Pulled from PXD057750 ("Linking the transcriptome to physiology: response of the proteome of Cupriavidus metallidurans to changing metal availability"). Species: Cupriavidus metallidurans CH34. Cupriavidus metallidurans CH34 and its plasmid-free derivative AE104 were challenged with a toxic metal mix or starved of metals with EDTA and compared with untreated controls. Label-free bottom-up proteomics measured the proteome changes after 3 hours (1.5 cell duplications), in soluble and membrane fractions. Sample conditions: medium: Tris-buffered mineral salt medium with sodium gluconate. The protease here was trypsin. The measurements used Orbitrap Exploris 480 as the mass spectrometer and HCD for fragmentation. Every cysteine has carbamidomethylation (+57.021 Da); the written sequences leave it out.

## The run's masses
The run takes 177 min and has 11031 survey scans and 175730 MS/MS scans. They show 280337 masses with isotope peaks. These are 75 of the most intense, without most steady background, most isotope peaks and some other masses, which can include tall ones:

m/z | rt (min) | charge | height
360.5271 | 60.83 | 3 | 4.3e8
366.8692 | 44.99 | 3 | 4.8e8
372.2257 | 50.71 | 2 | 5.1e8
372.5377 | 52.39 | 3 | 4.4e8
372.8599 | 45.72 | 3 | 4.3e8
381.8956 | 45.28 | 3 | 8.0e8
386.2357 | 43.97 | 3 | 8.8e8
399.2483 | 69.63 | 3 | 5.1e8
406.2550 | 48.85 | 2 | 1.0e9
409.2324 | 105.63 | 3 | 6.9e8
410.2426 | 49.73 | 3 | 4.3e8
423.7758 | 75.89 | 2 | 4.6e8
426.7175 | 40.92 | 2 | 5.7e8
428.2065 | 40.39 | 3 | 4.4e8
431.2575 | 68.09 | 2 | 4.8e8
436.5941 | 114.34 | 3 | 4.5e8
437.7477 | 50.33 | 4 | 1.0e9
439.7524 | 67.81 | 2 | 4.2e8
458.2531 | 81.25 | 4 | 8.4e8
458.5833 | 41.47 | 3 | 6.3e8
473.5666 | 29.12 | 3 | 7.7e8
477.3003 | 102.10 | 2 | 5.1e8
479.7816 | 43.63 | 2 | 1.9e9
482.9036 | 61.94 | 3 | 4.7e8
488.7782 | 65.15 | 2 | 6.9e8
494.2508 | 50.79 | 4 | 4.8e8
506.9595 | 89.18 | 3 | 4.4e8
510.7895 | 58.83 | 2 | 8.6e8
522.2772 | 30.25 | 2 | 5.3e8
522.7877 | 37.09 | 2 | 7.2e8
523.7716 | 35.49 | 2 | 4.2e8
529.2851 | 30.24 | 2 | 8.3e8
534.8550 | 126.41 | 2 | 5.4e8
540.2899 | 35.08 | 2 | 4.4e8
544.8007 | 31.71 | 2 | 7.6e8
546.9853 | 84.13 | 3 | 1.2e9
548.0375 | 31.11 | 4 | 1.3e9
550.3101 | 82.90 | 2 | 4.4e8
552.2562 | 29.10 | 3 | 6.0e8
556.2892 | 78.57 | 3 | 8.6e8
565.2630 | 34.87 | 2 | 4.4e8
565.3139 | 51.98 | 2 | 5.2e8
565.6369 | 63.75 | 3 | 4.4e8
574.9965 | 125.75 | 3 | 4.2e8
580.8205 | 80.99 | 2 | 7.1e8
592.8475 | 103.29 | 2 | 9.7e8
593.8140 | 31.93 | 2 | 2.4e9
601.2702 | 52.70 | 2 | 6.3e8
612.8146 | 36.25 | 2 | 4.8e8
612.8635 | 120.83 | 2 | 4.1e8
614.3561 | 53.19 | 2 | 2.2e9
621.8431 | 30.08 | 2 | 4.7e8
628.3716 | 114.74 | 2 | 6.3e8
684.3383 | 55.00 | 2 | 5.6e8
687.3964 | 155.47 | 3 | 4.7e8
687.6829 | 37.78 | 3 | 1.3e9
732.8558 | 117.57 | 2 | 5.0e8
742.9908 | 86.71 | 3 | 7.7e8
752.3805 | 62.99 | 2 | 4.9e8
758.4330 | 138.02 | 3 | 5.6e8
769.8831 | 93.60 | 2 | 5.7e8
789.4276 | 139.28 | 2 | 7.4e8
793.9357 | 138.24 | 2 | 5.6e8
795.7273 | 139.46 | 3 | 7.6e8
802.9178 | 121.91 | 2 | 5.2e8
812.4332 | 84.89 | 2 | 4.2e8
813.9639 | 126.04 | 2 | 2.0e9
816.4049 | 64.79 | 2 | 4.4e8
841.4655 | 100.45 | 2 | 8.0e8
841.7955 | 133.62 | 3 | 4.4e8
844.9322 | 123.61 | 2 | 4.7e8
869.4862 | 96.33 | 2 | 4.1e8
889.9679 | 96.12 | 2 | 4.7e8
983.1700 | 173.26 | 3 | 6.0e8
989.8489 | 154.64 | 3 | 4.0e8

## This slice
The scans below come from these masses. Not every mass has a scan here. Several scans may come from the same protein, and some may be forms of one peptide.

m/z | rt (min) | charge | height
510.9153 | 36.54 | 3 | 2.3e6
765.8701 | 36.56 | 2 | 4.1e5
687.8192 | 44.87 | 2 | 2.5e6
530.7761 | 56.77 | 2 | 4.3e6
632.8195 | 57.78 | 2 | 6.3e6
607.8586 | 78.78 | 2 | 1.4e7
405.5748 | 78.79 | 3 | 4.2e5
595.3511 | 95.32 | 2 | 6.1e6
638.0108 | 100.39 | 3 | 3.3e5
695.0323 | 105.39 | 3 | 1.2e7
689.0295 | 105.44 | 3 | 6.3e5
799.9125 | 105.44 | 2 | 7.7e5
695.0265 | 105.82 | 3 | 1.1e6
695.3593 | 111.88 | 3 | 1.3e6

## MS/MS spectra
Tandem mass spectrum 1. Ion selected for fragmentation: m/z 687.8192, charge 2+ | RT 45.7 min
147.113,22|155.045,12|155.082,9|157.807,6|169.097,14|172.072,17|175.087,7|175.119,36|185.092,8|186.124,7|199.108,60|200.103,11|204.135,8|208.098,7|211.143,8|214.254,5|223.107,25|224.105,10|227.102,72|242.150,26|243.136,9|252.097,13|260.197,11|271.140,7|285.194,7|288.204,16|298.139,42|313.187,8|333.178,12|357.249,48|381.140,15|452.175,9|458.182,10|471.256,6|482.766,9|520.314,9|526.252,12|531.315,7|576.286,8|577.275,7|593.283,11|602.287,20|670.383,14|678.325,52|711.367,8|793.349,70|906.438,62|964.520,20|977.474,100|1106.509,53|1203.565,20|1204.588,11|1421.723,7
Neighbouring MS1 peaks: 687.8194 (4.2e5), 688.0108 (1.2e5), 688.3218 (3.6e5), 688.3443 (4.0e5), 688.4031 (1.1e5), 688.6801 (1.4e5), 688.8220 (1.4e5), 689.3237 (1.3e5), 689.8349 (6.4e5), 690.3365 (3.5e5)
Peak labels:
- 977.47: y_8+
- 227.10: int. PE
- 793.35: y_6+
- 906.44: y_7+
- 199.11: int. PE-CO
- 1106.51: y_9+
- 678.33: y_5+
- 298.14: int. PEA
- 175.12: y_1+
- 602.29: y_10++
- 1203.57: y_10+
- 172.07: b_2+
- 288.20: y_2+
- 381.14: b_4-NH3+
- 252.10: b_3-NH3+
- 155.05: b_2-NH3+
- 526.25: int. PEALD
- 593.28: y_10-H2O++
- 243.14: int. EI
- 452.18: b_5-NH3+
- 577.28: y_4+
Proposed peptides:
#1 GNPEALDTCEIR (0.99)
From: DUF1835 domain-containing protein (Rmet_3374, Q1LHY0)

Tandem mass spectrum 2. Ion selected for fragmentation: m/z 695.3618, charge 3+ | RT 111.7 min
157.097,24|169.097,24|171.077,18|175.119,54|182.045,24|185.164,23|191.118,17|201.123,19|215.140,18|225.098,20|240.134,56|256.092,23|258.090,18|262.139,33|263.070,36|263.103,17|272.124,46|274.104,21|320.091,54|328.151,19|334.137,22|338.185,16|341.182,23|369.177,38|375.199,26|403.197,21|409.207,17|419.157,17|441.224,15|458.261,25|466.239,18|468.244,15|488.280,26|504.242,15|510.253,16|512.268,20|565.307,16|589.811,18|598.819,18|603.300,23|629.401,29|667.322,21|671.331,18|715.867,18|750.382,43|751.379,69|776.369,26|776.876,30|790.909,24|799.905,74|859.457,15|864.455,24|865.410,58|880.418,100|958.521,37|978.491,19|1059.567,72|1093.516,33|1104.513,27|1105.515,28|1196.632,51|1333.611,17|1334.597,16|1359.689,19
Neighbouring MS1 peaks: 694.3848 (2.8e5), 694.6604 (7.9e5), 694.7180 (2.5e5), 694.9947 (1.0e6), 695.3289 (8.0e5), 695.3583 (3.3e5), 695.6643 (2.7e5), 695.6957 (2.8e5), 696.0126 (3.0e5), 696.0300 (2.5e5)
Peak labels:
- 799.91: y_14++
- 1059.57: y_9+
- 751.38: y_13++
- 240.13: int. PAA
- 175.12: y_1+
- 1196.63: y_10+
- 369.18: b_4-H2O+
- 958.52: y_8+
- 629.40: y_5+
- 790.91: y_14-H2O++
- 256.09: b_3-H2O+
- 274.10: b_3+
- 403.20: int. PAAY
- 1359.69: y_11+
- 715.87: y_12++
- 589.81: y_10-H2O++
- 598.82: y_10++
- 338.19: int. HTV
- 468.24: b_5-H2O+
- 859.46: y_7+
Proposed peptides:
#1 GN[Deamidated]TLVPAAYHTVDDVILER (0.98)
From: DUF1835 domain-containing protein (Rmet_3374, Q1LHY0)

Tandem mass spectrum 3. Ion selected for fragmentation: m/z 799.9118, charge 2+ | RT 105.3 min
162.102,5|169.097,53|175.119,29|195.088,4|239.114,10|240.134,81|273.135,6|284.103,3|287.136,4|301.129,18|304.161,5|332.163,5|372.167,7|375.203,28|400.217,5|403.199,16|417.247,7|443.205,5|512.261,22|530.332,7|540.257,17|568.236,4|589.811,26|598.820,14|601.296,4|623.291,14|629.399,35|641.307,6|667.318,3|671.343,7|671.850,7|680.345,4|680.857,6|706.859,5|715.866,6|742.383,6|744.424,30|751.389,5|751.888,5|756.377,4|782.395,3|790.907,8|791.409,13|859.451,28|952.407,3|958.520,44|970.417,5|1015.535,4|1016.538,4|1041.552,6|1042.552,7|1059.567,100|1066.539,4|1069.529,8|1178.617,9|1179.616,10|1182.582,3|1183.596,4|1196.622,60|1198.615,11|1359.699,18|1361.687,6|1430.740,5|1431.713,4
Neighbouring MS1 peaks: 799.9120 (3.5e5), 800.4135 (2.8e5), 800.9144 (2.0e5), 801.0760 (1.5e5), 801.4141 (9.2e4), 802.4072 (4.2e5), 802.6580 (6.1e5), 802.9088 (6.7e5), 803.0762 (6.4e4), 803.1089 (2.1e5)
Relative to scan 2, this peptide measures about 485.25 Da lighter. The peaks in common include scan 2's y_7+, y_8+, y_9+, y_10+, y_10++, y_11+, y_12++ and y_13++.
Peak labels:
- 1059.57: y_9+
- 240.13: b_3+
- 1196.62: y_10+
- 169.10: b_2+
- 958.52: y_8+
- 629.40: y_5+
- 744.42: y_6+
- 175.12: y_1+
- 375.20: a_4+
- 859.45: y_7+
- 589.81: y_10-H2O++
- 512.26: a_5+
- 301.13: int. YH
- 1359.70: y_11+
- 540.26: b_5+
- 403.20: b_4+
- 598.82: y_10++
- 623.29: b_6-H2O+
- 791.41: p-NH3++
- 239.11: int. HT
- 1179.62: y_10-NH3+
- 1178.62: y_10-H2O+
- 790.91: p-H2O++
- 671.85: y_11-H2O++ 13C
- 671.34: y_11-H2O++
- 1042.55: y_9-NH3+
- 372.17: int. AYH
- 417.25: y_3+
- 530.33: y_4+
- 641.31: b_6+
- 742.38: y_13-H2O++
- 715.87: y_12++
- 273.14: int. YH-CO
- 1041.55: y_9-H2O+
- 751.89: y_13++ 13C
- 400.22: y_3-NH3+
- 970.42: b_9+
- 304.16: y_2+
- 706.86: y_12-H2O++
- 1430.74: y_12+
- 751.39: y_13++
- 443.21: int. AAYH
- 680.35: y_11++
- 287.14: y_2-NH3+
- 1182.58: b_11+
- 952.41: b_9-H2O+
Proposed peptides:
#1 PAAYHTVDDVILER (0.99)
From: DUF1835 domain-containing protein (Rmet_3374, Q1LHY0)

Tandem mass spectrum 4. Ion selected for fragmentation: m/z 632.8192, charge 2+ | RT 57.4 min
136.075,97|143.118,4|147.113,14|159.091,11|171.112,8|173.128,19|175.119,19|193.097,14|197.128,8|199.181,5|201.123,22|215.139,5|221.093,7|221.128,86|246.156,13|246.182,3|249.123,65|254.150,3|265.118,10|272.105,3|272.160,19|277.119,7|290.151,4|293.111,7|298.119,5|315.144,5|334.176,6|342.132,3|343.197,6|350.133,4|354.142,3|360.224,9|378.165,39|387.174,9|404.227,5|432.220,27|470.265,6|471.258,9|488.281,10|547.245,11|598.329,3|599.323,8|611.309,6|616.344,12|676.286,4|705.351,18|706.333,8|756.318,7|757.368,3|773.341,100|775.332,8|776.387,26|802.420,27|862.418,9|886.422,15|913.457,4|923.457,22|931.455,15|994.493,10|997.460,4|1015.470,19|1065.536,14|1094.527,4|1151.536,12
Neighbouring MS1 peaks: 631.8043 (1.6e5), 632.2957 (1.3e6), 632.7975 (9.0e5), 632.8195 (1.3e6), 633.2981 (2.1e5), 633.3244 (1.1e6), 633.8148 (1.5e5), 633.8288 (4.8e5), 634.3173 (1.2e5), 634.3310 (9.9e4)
Peak labels:
- 136.08: immonium Y
- 802.42: y_6+
- 931.46: y_7+
- 147.11: y_1+
- 1151.54: y_9+
- 616.34: y_5+
- 159.09: immonium W
- 488.28: y_4+
- 360.22: y_3+
- 471.26: y_4-NH3+
- 171.11: b_2+
- 334.18: b_3+
- 343.20: y_3-NH3+
- 143.12: a_2+
- 350.13: int. GYE
- 913.46: y_7-H2O+
- 1094.53: y_8+
- 246.18: y_2+
Proposed peptides:
#1 LGYEWQQNVK (0.99)
From: DUF1835 domain-containing protein (Rmet_3374, Q1LHY0)
Looks chimeric with: TFEIPEDGEAR, charge 2, m/z 632.30; its peaks: y_1+ 175.12, y_2+ 246.16, b_2+ 249.12, b_3+ 378.17, y_4+ 432.22, y_5+ 547.25, y_6+ 676.29, y_7+ 773.34, y_8+ 886.42, y_9+ 1015.47

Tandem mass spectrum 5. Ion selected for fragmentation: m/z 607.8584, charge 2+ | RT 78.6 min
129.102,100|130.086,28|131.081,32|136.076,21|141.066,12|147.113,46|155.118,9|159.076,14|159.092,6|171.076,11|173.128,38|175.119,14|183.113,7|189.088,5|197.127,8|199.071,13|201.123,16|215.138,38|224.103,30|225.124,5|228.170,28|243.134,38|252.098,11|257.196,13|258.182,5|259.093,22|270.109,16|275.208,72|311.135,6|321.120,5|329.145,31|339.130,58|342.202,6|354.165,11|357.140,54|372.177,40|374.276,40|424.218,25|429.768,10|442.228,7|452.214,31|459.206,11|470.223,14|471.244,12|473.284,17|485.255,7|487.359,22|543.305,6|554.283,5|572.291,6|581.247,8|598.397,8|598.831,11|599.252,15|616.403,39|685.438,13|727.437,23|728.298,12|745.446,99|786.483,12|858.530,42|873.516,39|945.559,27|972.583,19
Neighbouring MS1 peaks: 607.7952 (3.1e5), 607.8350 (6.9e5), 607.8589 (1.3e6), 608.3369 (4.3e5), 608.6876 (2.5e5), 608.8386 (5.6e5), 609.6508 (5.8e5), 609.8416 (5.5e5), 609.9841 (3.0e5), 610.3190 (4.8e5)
Peak labels:
- 873.52: y_8+
- 215.14: a_2+
- 243.13: b_2+
- 972.58: y_9+
- 175.12: y_1+
- 685.44: y_6+
- 786.48: y_7+
- 342.20: b_3+
- 225.12: b_2-H2O+
Proposed peptides:
#1 ELVSTGQLVLR (0.90)
From: DUF1835 domain-containing protein (Rmet_3374, Q1LHY0)

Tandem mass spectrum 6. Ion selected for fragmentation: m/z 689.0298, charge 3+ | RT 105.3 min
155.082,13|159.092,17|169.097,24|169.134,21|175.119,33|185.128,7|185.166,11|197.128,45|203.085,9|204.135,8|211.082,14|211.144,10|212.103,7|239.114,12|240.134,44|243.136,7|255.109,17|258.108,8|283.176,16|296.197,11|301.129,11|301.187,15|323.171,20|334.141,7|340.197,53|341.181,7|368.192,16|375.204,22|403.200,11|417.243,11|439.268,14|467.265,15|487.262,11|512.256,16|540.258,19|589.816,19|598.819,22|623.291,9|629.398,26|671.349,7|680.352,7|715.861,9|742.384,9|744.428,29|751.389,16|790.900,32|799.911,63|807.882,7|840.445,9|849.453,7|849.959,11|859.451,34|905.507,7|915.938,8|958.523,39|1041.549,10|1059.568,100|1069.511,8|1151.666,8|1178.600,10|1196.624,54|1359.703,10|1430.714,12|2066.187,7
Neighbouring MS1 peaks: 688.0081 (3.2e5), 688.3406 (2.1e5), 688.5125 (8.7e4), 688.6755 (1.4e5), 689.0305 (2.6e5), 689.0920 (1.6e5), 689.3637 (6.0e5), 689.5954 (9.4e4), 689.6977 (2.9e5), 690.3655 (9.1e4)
Relative to scan 2, the neutral mass is about 19.00 Da lighter. Recurring here: scan 2's y_8+, y_9+, y_10+, y_10++, y_11+, y_12++, y_13++ and y_14++. Shifted by that mass: that scan's b_3+ to 255.11.
Peak labels:
- 1059.57: y_9+
- 799.91: y_14++
- 1196.62: y_10+
- 340.20: a_4+
- 197.13: int. T[Dehydrated]L
- 240.13: int. PAA
- 958.52: y_8+
- 859.45: y_7+
- 175.12: y_1+
- 790.90: y_14-H2O++
- 744.43: y_6+
- 629.40: y_5+
- 169.10: int. PA
- 598.82: y_10++
- 169.13: int. T[Dehydrated]L-CO
- 540.26: int. PAAYH
- 589.82: y_10-H2O++
- 255.11: b_3+
- 751.39: y_13++
- 368.19: b_4+
- 467.27: b_5+
- 439.27: a_5+
- 1430.71: y_12+
- 239.11: int. HT
- 849.96: y_15++ 13C
- 417.24: y_3+
- 296.20: int. T[Dehydrated]LV
- 403.20: int. PAAY
- 301.13: int. YH
- 1178.60: y_10-H2O+
- 1359.70: y_11+
- 1041.55: y_9-H2O+
- 715.86: y_12++
- 742.38: y_13-H2O++
- 840.45: y_15-H2O++
- 849.45: y_15++
- 671.35: y_11-H2O++
- 680.35: y_11++
- 243.14: int. LE
Proposed peptides:
#1 GNT[Dehydrated]LVPAAYHTVDDVILER (0.80)
#2 none of these (0.20)
From: DUF1835 domain-containing protein (Rmet_3374, Q1LHY0), if the peptide is right

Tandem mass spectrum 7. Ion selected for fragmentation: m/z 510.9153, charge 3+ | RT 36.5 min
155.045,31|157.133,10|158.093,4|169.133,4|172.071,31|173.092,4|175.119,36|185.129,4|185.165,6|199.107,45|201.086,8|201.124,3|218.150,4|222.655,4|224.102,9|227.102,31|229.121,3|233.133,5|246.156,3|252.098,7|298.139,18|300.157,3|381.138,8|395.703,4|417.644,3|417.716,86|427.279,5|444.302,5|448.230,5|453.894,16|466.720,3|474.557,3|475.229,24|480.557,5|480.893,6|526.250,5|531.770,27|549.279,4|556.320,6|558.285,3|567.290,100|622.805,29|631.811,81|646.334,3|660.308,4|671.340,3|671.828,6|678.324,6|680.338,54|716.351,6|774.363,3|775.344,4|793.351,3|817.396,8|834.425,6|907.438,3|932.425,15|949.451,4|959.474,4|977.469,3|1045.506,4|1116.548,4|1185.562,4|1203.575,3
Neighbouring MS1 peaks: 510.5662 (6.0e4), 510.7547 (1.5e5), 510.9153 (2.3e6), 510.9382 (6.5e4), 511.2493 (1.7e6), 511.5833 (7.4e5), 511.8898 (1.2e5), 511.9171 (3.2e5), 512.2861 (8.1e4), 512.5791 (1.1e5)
Against scan 1, the neutral mass is about 156.10 Da heavier. The peaks in common include scan 1's b_2+ and y_1+. Shifted by that mass, divided by the ion's charge: scan 1's y_2+ to 444.30 (y_3+ here), y_5+ to 834.43 (y_6+ here), y_6+ to 949.45 (y_7+ here), y_10++ to 680.34 (y_11++ here).
Peak labels:
- 567.29: y_9++
- 417.72: y_6++
- 631.81: y_10++
- 680.34: y_11++
- 199.11: int. PE-CO
- 175.12: y_1+
- 227.10: int. PE
- 172.07: b_2+
- 155.05: b_2-NH3+
- 622.81: y_10-H2O++
- 531.77: y_8++
- 475.23: y_7++
- 298.14: int. PEA
- 453.89: y_11+++
- 932.43: y_7-NH3+
- 157.13: int. AL-CO
- 381.14: b_4-NH3+
- 817.40: y_6-NH3+
- 201.09: int. EA
- 252.10: b_3-NH3+
- 716.35: y_5-NH3+
- 671.83: y_11-NH3++
- 556.32: y_4-NH3+
- 834.43: y_6+
- 444.30: y_3+
- 427.28: y_3-NH3+
- 526.25: int. PEALD
- 173.09: int. EA-CO
- 1116.55: y_9-NH3+
- 1045.51: y_8-NH3+
- 185.13: int. AL
- 222.66: y_3++
- 158.09: y_1-NH3+
- 949.45: y_7+
- 558.29: y_9-H2O++
- 466.72: y_7-NH3++
- 300.16: int. ALD
Proposed peptides:
#1 GNPEALDTCEIRR (0.99)
From: DUF1835 domain-containing protein (Rmet_3374, Q1LHY0)

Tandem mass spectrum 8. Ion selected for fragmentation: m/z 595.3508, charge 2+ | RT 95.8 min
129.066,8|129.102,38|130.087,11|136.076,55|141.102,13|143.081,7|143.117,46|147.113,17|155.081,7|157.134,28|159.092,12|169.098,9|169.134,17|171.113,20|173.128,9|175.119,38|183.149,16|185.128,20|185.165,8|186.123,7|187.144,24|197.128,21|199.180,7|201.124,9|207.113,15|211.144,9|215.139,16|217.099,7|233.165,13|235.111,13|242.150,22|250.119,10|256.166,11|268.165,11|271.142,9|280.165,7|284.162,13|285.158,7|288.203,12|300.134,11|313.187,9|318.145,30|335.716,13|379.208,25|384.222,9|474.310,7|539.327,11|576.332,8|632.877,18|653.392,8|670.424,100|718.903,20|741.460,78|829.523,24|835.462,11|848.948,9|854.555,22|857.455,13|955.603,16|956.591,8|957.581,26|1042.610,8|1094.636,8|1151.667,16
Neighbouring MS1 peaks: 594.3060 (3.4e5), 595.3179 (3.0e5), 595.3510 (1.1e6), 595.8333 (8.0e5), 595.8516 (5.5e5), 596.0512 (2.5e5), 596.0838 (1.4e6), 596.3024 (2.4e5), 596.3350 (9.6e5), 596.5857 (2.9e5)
Peak labels:
- 670.42: y_6+
- 741.46: y_7+
- 175.12: y_1+
- 318.15: b_3-H2O+
- 854.56: y_8+
- 955.60: y_9+
- 207.11: a_2+
- 335.72: y_6++
- 284.16: int. PVS
- 235.11: b_2+
- 288.20: y_2+
- 268.17: int. APV
- 1042.61: y_10+
- 653.39: y_6-NH3+
- 217.10: b_2-H2O+
- 474.31: y_4+
Proposed peptides:
#1 FSTIAPVSVLR (0.99)
From: DUF1835 domain-containing protein (Rmet_3374, Q1LHY0)

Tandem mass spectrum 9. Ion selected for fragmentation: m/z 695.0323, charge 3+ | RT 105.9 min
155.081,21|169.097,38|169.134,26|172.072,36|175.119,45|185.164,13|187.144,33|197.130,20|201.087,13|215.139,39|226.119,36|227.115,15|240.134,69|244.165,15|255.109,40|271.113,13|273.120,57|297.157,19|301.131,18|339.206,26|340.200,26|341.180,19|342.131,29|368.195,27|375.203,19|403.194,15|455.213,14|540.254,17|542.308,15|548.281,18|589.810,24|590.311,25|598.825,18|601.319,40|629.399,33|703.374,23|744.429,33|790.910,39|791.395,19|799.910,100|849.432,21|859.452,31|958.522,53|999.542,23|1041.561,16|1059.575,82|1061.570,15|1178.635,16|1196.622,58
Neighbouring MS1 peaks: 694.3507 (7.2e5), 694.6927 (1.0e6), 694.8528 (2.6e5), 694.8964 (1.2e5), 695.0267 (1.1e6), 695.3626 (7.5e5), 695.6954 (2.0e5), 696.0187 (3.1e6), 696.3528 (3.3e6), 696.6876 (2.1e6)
Relative to scan 2, this peptide measures about 0.99 Da lighter. Recurring here: scan 2's y_1+, y_5+, y_7+, y_8+, y_9+, y_10+, y_10++ and y_14++. Moved by the same mass: scan 2's b_3+ to 273.12.
Peak labels:
- 799.91: y_14++
- 1059.58: y_9+
- 240.13: int. PAA
- 1196.62: y_10+
- 273.12: b_3+
- 958.52: y_8+
- 175.12: y_1+
- 255.11: b_3-H2O+
- 790.91: y_14-H2O++
- 215.14: int. TL
- 169.10: int. PA
- 172.07: b_2+
- 744.43: y_6+
- 629.40: y_5+
- 187.14: int. TL-CO
- 859.45: y_7+
- 368.20: b_4-H2O+
- 169.13: int. VP-CO
- 339.21: int. VPAA
- 590.31: y_10-NH3++
- 589.81: y_10-H2O++
- 849.43: y_15++
- 197.13: int. VP
- 791.40: y_14-NH3++
- 301.13: int. YH
- 598.83: y_10++
- 540.25: int. PAAYH
- 1178.64: y_10-H2O+
- 1041.56: y_9-H2O+
Proposed peptides:
#1 GNTLVPAAYHTVDDVILER (0.99)
From: DUF1835 domain-containing protein (Rmet_3374, Q1LHY0)

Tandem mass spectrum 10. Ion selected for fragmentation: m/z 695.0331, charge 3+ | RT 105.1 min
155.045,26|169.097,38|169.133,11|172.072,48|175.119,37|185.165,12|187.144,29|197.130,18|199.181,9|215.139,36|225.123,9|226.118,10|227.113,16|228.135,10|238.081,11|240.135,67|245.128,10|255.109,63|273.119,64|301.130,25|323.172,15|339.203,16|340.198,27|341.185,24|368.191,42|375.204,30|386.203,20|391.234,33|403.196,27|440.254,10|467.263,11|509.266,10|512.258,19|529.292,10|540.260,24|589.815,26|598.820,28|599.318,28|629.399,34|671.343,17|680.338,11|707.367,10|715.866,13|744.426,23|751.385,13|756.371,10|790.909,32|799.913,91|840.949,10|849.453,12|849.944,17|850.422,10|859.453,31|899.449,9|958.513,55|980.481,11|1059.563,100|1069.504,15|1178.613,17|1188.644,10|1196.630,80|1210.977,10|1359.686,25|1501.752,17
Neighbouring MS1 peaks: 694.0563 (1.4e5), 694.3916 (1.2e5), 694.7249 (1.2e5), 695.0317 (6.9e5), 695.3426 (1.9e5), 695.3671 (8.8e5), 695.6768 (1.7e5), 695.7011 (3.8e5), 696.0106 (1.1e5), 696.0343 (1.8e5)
The same precursor as scan 9. Recurring here: that scan's y_5+, y_6+, y_7+, y_8+, y_9+, y_10+, y_10++ and y_14++.
Peak labels:
- 1059.56: y_9+
- 799.91: y_14++
- 1196.63: y_10+
- 240.14: int. PAA
- 273.12: b_3+
- 255.11: b_3-H2O+
- 958.51: y_8+
- 172.07: b_2+
- 368.19: b_4-H2O+
- 169.10: int. PA
- 175.12: y_1+
- 215.14: int. TL
- 629.40: y_5+
- 790.91: y_14-H2O++
- 859.45: y_7+
- 187.14: int. TL-CO
- 599.32: y_10++ 13C
- 598.82: y_10++
- 403.20: int. PAAY
- 155.05: b_2-NH3+
- 589.82: y_10-H2O++
- 301.13: int. YH
- 1359.69: y_11+
- 540.26: int. PAAYH
- 744.43: y_6+
- 386.20: b_4+
- 197.13: int. VP
- 671.34: y_11-H2O++
- 1178.61: y_10-H2O+
- 1501.75: y_13+
- 339.20: int. VPAA
- 751.39: y_13++
- 715.87: y_12++
- 849.45: y_15++
- 169.13: int. VP-CO
- 467.26: b_5-H2O+
- 245.13: a_3+
- 707.37: b_8-NH3+
Proposed peptides:
#1 GNTLVPAAYHTVDDVILER (0.99)
From: DUF1835 domain-containing protein (Rmet_3374, Q1LHY0)

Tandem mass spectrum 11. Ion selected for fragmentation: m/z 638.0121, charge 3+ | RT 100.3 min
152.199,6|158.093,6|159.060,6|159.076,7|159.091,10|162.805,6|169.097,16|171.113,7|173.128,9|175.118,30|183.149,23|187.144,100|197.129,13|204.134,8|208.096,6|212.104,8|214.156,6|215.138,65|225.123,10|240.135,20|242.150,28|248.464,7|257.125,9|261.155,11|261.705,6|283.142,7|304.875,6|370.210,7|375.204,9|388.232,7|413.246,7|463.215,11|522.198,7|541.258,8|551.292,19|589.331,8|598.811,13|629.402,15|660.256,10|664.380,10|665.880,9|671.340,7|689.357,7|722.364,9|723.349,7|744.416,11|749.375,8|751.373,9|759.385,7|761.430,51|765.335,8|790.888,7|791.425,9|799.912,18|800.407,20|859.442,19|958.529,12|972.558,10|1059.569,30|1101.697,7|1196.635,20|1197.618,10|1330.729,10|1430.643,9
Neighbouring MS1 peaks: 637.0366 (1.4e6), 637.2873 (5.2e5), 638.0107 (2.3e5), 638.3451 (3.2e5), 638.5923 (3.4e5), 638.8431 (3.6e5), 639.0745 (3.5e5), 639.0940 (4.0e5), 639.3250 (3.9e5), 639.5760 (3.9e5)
Against scan 9, this peptide measures about 171.06 Da lighter. Shared peaks include that scan's y_5+, y_6+, y_7+, y_8+, y_9+, y_10+, y_10++ and y_14++.
Peak labels:
- 187.14: a_2+
- 215.14: b_2+
- 1059.57: y_9+
- 175.12: y_1+
- 1196.64: y_10+
- 800.41: y_14++ 13C
- 240.14: int. PAA
- 859.44: y_7+
- 799.91: y_14++
- 169.10: int. PA
- 629.40: y_5+
- 197.13: b_2-H2O+
- 598.81: y_10++
- 958.53: y_8+
- 744.42: y_6+
- 751.37: y_13++
- 671.34: y_11-H2O++
- 158.09: y_1-NH3+
Proposed peptides:
#1 TLVPAAYHTVDDVILER (0.99)
From: DUF1835 domain-containing protein (Rmet_3374, Q1LHY0)

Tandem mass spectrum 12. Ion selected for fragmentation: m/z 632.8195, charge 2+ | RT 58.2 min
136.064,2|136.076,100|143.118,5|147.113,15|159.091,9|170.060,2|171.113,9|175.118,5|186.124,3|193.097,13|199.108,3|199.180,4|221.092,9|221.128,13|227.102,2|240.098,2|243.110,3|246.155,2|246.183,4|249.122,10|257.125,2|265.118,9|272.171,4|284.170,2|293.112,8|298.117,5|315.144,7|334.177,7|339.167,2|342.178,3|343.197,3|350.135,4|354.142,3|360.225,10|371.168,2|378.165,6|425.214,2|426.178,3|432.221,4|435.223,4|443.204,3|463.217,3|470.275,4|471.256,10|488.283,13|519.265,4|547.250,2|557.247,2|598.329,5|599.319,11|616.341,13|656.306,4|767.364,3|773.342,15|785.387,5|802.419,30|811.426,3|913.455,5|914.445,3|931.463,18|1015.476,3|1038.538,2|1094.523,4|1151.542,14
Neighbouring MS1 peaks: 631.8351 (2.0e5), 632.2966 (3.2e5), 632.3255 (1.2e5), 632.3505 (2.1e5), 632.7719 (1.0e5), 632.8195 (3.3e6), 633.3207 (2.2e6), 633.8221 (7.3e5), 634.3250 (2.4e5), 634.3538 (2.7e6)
The same precursor as scan 4. Recurring here: scan 4's y_2+, y_3+, y_4+, y_5+, y_6+, y_7+, y_8+ and y_9+.
Peak labels:
- 136.08: immonium Y
- 802.42: y_6+
- 931.46: y_7+
- 147.11: y_1+
- 1151.54: y_9+
- 488.28: y_4+
- 193.10: int. GY-CO
- 616.34: y_5+
- 599.32: y_5-NH3+
- 471.26: y_4-NH3+
- 360.23: y_3+
- 221.09: int. GY
- 159.09: immonium W
- 171.11: b_2+
- 265.12: int. YE-CO
- 293.11: int. YE
- 334.18: b_3+
- 315.14: int. WQ
- 785.39: y_6-NH3+
- 913.46: y_7-H2O+
- 143.12: a_2+
- 470.28: y_4-H2O+
- 1094.52: y_8+
- 246.18: y_2+
- 350.14: int. GYE
- 435.22: a_4+
- 243.11: int. QN
- 914.45: y_7-NH3+
- 463.22: b_4+
- 342.18: int. QNV
- 343.20: y_3-NH3+
- 443.20: int. WQQ
- 257.13: int. QQ
- 557.25: int. WQQN
- 371.17: int. QQN
Proposed peptides:
#1 LGYEWQQNVK (0.99)
From: DUF1835 domain-containing protein (Rmet_3374, Q1LHY0)
Looks chimeric with: TFEIPEDGEAR, charge 2, m/z 632.30; its peaks: y_1+ 175.12, y_2+ 246.16, b_2+ 249.12, b_3+ 378.17, y_4+ 432.22, y_5+ 547.25, y_7+ 773.34

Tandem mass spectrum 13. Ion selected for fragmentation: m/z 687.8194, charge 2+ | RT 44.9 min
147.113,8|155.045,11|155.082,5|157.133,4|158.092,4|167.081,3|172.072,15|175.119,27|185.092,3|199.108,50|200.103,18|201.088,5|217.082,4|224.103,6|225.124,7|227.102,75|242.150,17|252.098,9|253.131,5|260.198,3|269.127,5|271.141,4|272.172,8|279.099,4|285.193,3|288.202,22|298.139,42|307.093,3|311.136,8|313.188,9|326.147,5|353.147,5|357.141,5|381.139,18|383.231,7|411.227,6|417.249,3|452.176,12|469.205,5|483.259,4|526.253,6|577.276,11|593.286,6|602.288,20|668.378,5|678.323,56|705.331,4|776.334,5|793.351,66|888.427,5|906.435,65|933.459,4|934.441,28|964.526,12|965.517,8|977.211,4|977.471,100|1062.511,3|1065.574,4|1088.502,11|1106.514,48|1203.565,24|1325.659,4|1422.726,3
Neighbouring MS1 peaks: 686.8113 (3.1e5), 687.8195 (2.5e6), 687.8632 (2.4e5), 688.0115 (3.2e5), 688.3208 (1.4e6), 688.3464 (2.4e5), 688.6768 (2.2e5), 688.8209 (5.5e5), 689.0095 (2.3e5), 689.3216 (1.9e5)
Same precursor as scan 1. The peaks in common include that scan's y_4+, y_5+, y_6+, y_7+, y_8+, y_9+, y_10+ and y_10++.
Peak labels:
- 977.47: y_8+
- 227.10: int. PE
- 793.35: y_6+
- 906.44: y_7+
- 678.32: y_5+
- 199.11: int. PE-CO
- 1106.51: y_9+
- 298.14: int. PEA
- 175.12: y_1+
- 1203.57: y_10+
- 288.20: y_2+
- 602.29: y_10++
- 381.14: b_4-NH3+
- 172.07: b_2+
- 452.18: b_5-NH3+
- 1088.50: y_9-H2O+
- 155.05: b_2-NH3+
- 577.28: y_4+
- 252.10: b_3-NH3+
- 526.25: int. PEALD
- 593.29: y_10-H2O++
- 269.13: b_3+
- 469.21: b_5+
- 888.43: y_7-H2O+
- 201.09: int. EA
- 158.09: y_1-NH3+
- 217.08: int. DT
- 417.25: y_3+
Proposed peptides:
#1 GNPEALDTCEIR (0.99)
From: DUF1835 domain-containing protein (Rmet_3374, Q1LHY0)

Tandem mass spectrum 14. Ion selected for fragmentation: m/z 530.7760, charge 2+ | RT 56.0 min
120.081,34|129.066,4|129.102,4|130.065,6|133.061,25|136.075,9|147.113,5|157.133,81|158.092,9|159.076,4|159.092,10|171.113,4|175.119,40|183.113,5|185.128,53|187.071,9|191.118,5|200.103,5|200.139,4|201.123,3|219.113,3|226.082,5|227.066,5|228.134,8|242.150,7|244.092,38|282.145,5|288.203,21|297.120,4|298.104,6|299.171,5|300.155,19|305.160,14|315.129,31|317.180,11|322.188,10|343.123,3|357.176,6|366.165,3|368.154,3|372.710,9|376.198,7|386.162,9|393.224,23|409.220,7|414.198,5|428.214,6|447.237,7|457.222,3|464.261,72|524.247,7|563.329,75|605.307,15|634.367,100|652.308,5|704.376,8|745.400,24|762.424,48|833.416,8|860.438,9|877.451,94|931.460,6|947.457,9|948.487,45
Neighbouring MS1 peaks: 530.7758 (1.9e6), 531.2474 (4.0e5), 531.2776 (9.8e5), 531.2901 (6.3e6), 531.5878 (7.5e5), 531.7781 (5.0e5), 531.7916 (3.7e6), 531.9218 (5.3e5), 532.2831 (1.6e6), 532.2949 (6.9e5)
Peak labels:
- 175.12: y_1+
- 288.20: y_2+
- 605.31: y_5+
- 158.09: y_1-NH3+
- 947.46: y_8+
- 704.38: y_6+
- 833.42: y_7+
- 228.13: b_2+
- 357.18: b_3+
- 200.14: a_2+
Proposed peptides:
#1 INEVAMDLR (0.90)
From: DUF1835 domain-containing protein (Rmet_3374, Q1LHY0)
Looks chimeric with: LADQAVAAFR, charge 2, m/z 531.29; its peaks: b_2+ 185.13, b_3+ 300.16, y_2+ 322.19, y_3+ 393.22, b_4+ 428.21, y_4+ 464.26, y_5+ 563.33, y_6+ 634.37, y_7+ 762.42, y_8+ 877.45, y_9+ 948.49

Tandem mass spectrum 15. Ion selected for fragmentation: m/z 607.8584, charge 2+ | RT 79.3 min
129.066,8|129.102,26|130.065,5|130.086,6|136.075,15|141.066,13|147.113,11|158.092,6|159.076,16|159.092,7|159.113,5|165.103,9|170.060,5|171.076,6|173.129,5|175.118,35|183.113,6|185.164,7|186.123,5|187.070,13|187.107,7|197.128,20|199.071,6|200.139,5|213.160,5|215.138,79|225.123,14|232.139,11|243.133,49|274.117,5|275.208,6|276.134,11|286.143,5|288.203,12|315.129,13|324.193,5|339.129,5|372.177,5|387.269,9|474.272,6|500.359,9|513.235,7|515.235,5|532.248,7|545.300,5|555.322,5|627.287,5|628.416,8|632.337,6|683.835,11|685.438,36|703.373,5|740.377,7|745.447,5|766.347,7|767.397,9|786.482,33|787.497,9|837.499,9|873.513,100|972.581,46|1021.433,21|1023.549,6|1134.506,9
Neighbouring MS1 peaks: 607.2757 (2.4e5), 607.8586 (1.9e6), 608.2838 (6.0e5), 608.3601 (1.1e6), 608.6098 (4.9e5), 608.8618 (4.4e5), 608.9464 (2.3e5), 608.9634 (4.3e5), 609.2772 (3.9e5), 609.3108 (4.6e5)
Same precursor as scan 5. Shared peaks include that scan's b_2+, y_1+, y_6+, y_7+, y_8+ and y_9+.
Peak labels:
- 873.51: y_8+
- 215.14: a_2+
- 243.13: b_2+
- 972.58: y_9+
- 685.44: y_6+
- 175.12: y_1+
- 786.48: y_7+
- 159.08: int. TG
- 225.12: b_2-H2O+
- 141.07: int. TG-H2O
- 288.20: y_2+
- 500.36: y_4+
- 387.27: y_3+
- 628.42: y_5+
- 187.11: int. VS
- 185.16: int. LV-CO
- 158.09: y_1-NH3+
- 213.16: int. LV
- 324.19: b_3-H2O+
- 159.11: int. VS-CO
Proposed peptides:
#1 ELVSTGQLVLR (0.99)
From: DUF1835 domain-containing protein (Rmet_3374, Q1LHY0)

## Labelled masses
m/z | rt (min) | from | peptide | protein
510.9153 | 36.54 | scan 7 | GNPEALDTCEIRR | DUF1835 domain-containing protein (Q1LHY0)
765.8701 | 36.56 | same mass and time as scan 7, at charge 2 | GNPEALDTCEIRR | DUF1835 domain-containing protein (Q1LHY0)
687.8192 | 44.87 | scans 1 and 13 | GNPEALDTCEIR | DUF1835 domain-containing protein (Q1LHY0)
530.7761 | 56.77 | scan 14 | INEVAMDLR | DUF1835 domain-containing protein (Q1LHY0)
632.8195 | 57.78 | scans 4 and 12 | LGYEWQQNVK | DUF1835 domain-containing protein (Q1LHY0)
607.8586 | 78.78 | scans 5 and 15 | ELVSTGQLVLR | DUF1835 domain-containing protein (Q1LHY0)
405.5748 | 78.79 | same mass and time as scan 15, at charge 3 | ELVSTGQLVLR | DUF1835 domain-containing protein (Q1LHY0)
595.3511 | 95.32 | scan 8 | FSTIAPVSVLR | DUF1835 domain-containing protein (Q1LHY0)
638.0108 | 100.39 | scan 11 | TLVPAAYHTVDDVILER | DUF1835 domain-containing protein (Q1LHY0)
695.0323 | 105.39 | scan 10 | GNTLVPAAYHTVDDVILER | DUF1835 domain-containing protein (Q1LHY0)
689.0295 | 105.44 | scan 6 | GNT[Dehydrated]LVPAAYHTVDDVILER (uncertain) | DUF1835 domain-containing protein (Q1LHY0), if the peptide is right
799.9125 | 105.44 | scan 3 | PAAYHTVDDVILER | DUF1835 domain-containing protein (Q1LHY0)
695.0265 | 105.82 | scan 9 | GNTLVPAAYHTVDDVILER | DUF1835 domain-containing protein (Q1LHY0)
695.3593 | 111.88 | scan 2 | GN[Deamidated]TLVPAAYHTVDDVILER | DUF1835 domain-containing protein (Q1LHY0)

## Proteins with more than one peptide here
- Scans 1, 2, 3, 4, 5, 7, 8, 9, 10, 11, 12, 13, 14 and 15: 9 peptides of DUF1835 domain-containing protein (Rmet_3374, Q1LHY0). These scans cover residues 115-123, 148-158, 162-171, 181-199 and 234-257 of its 265 residues. Scan 6 may belong here too.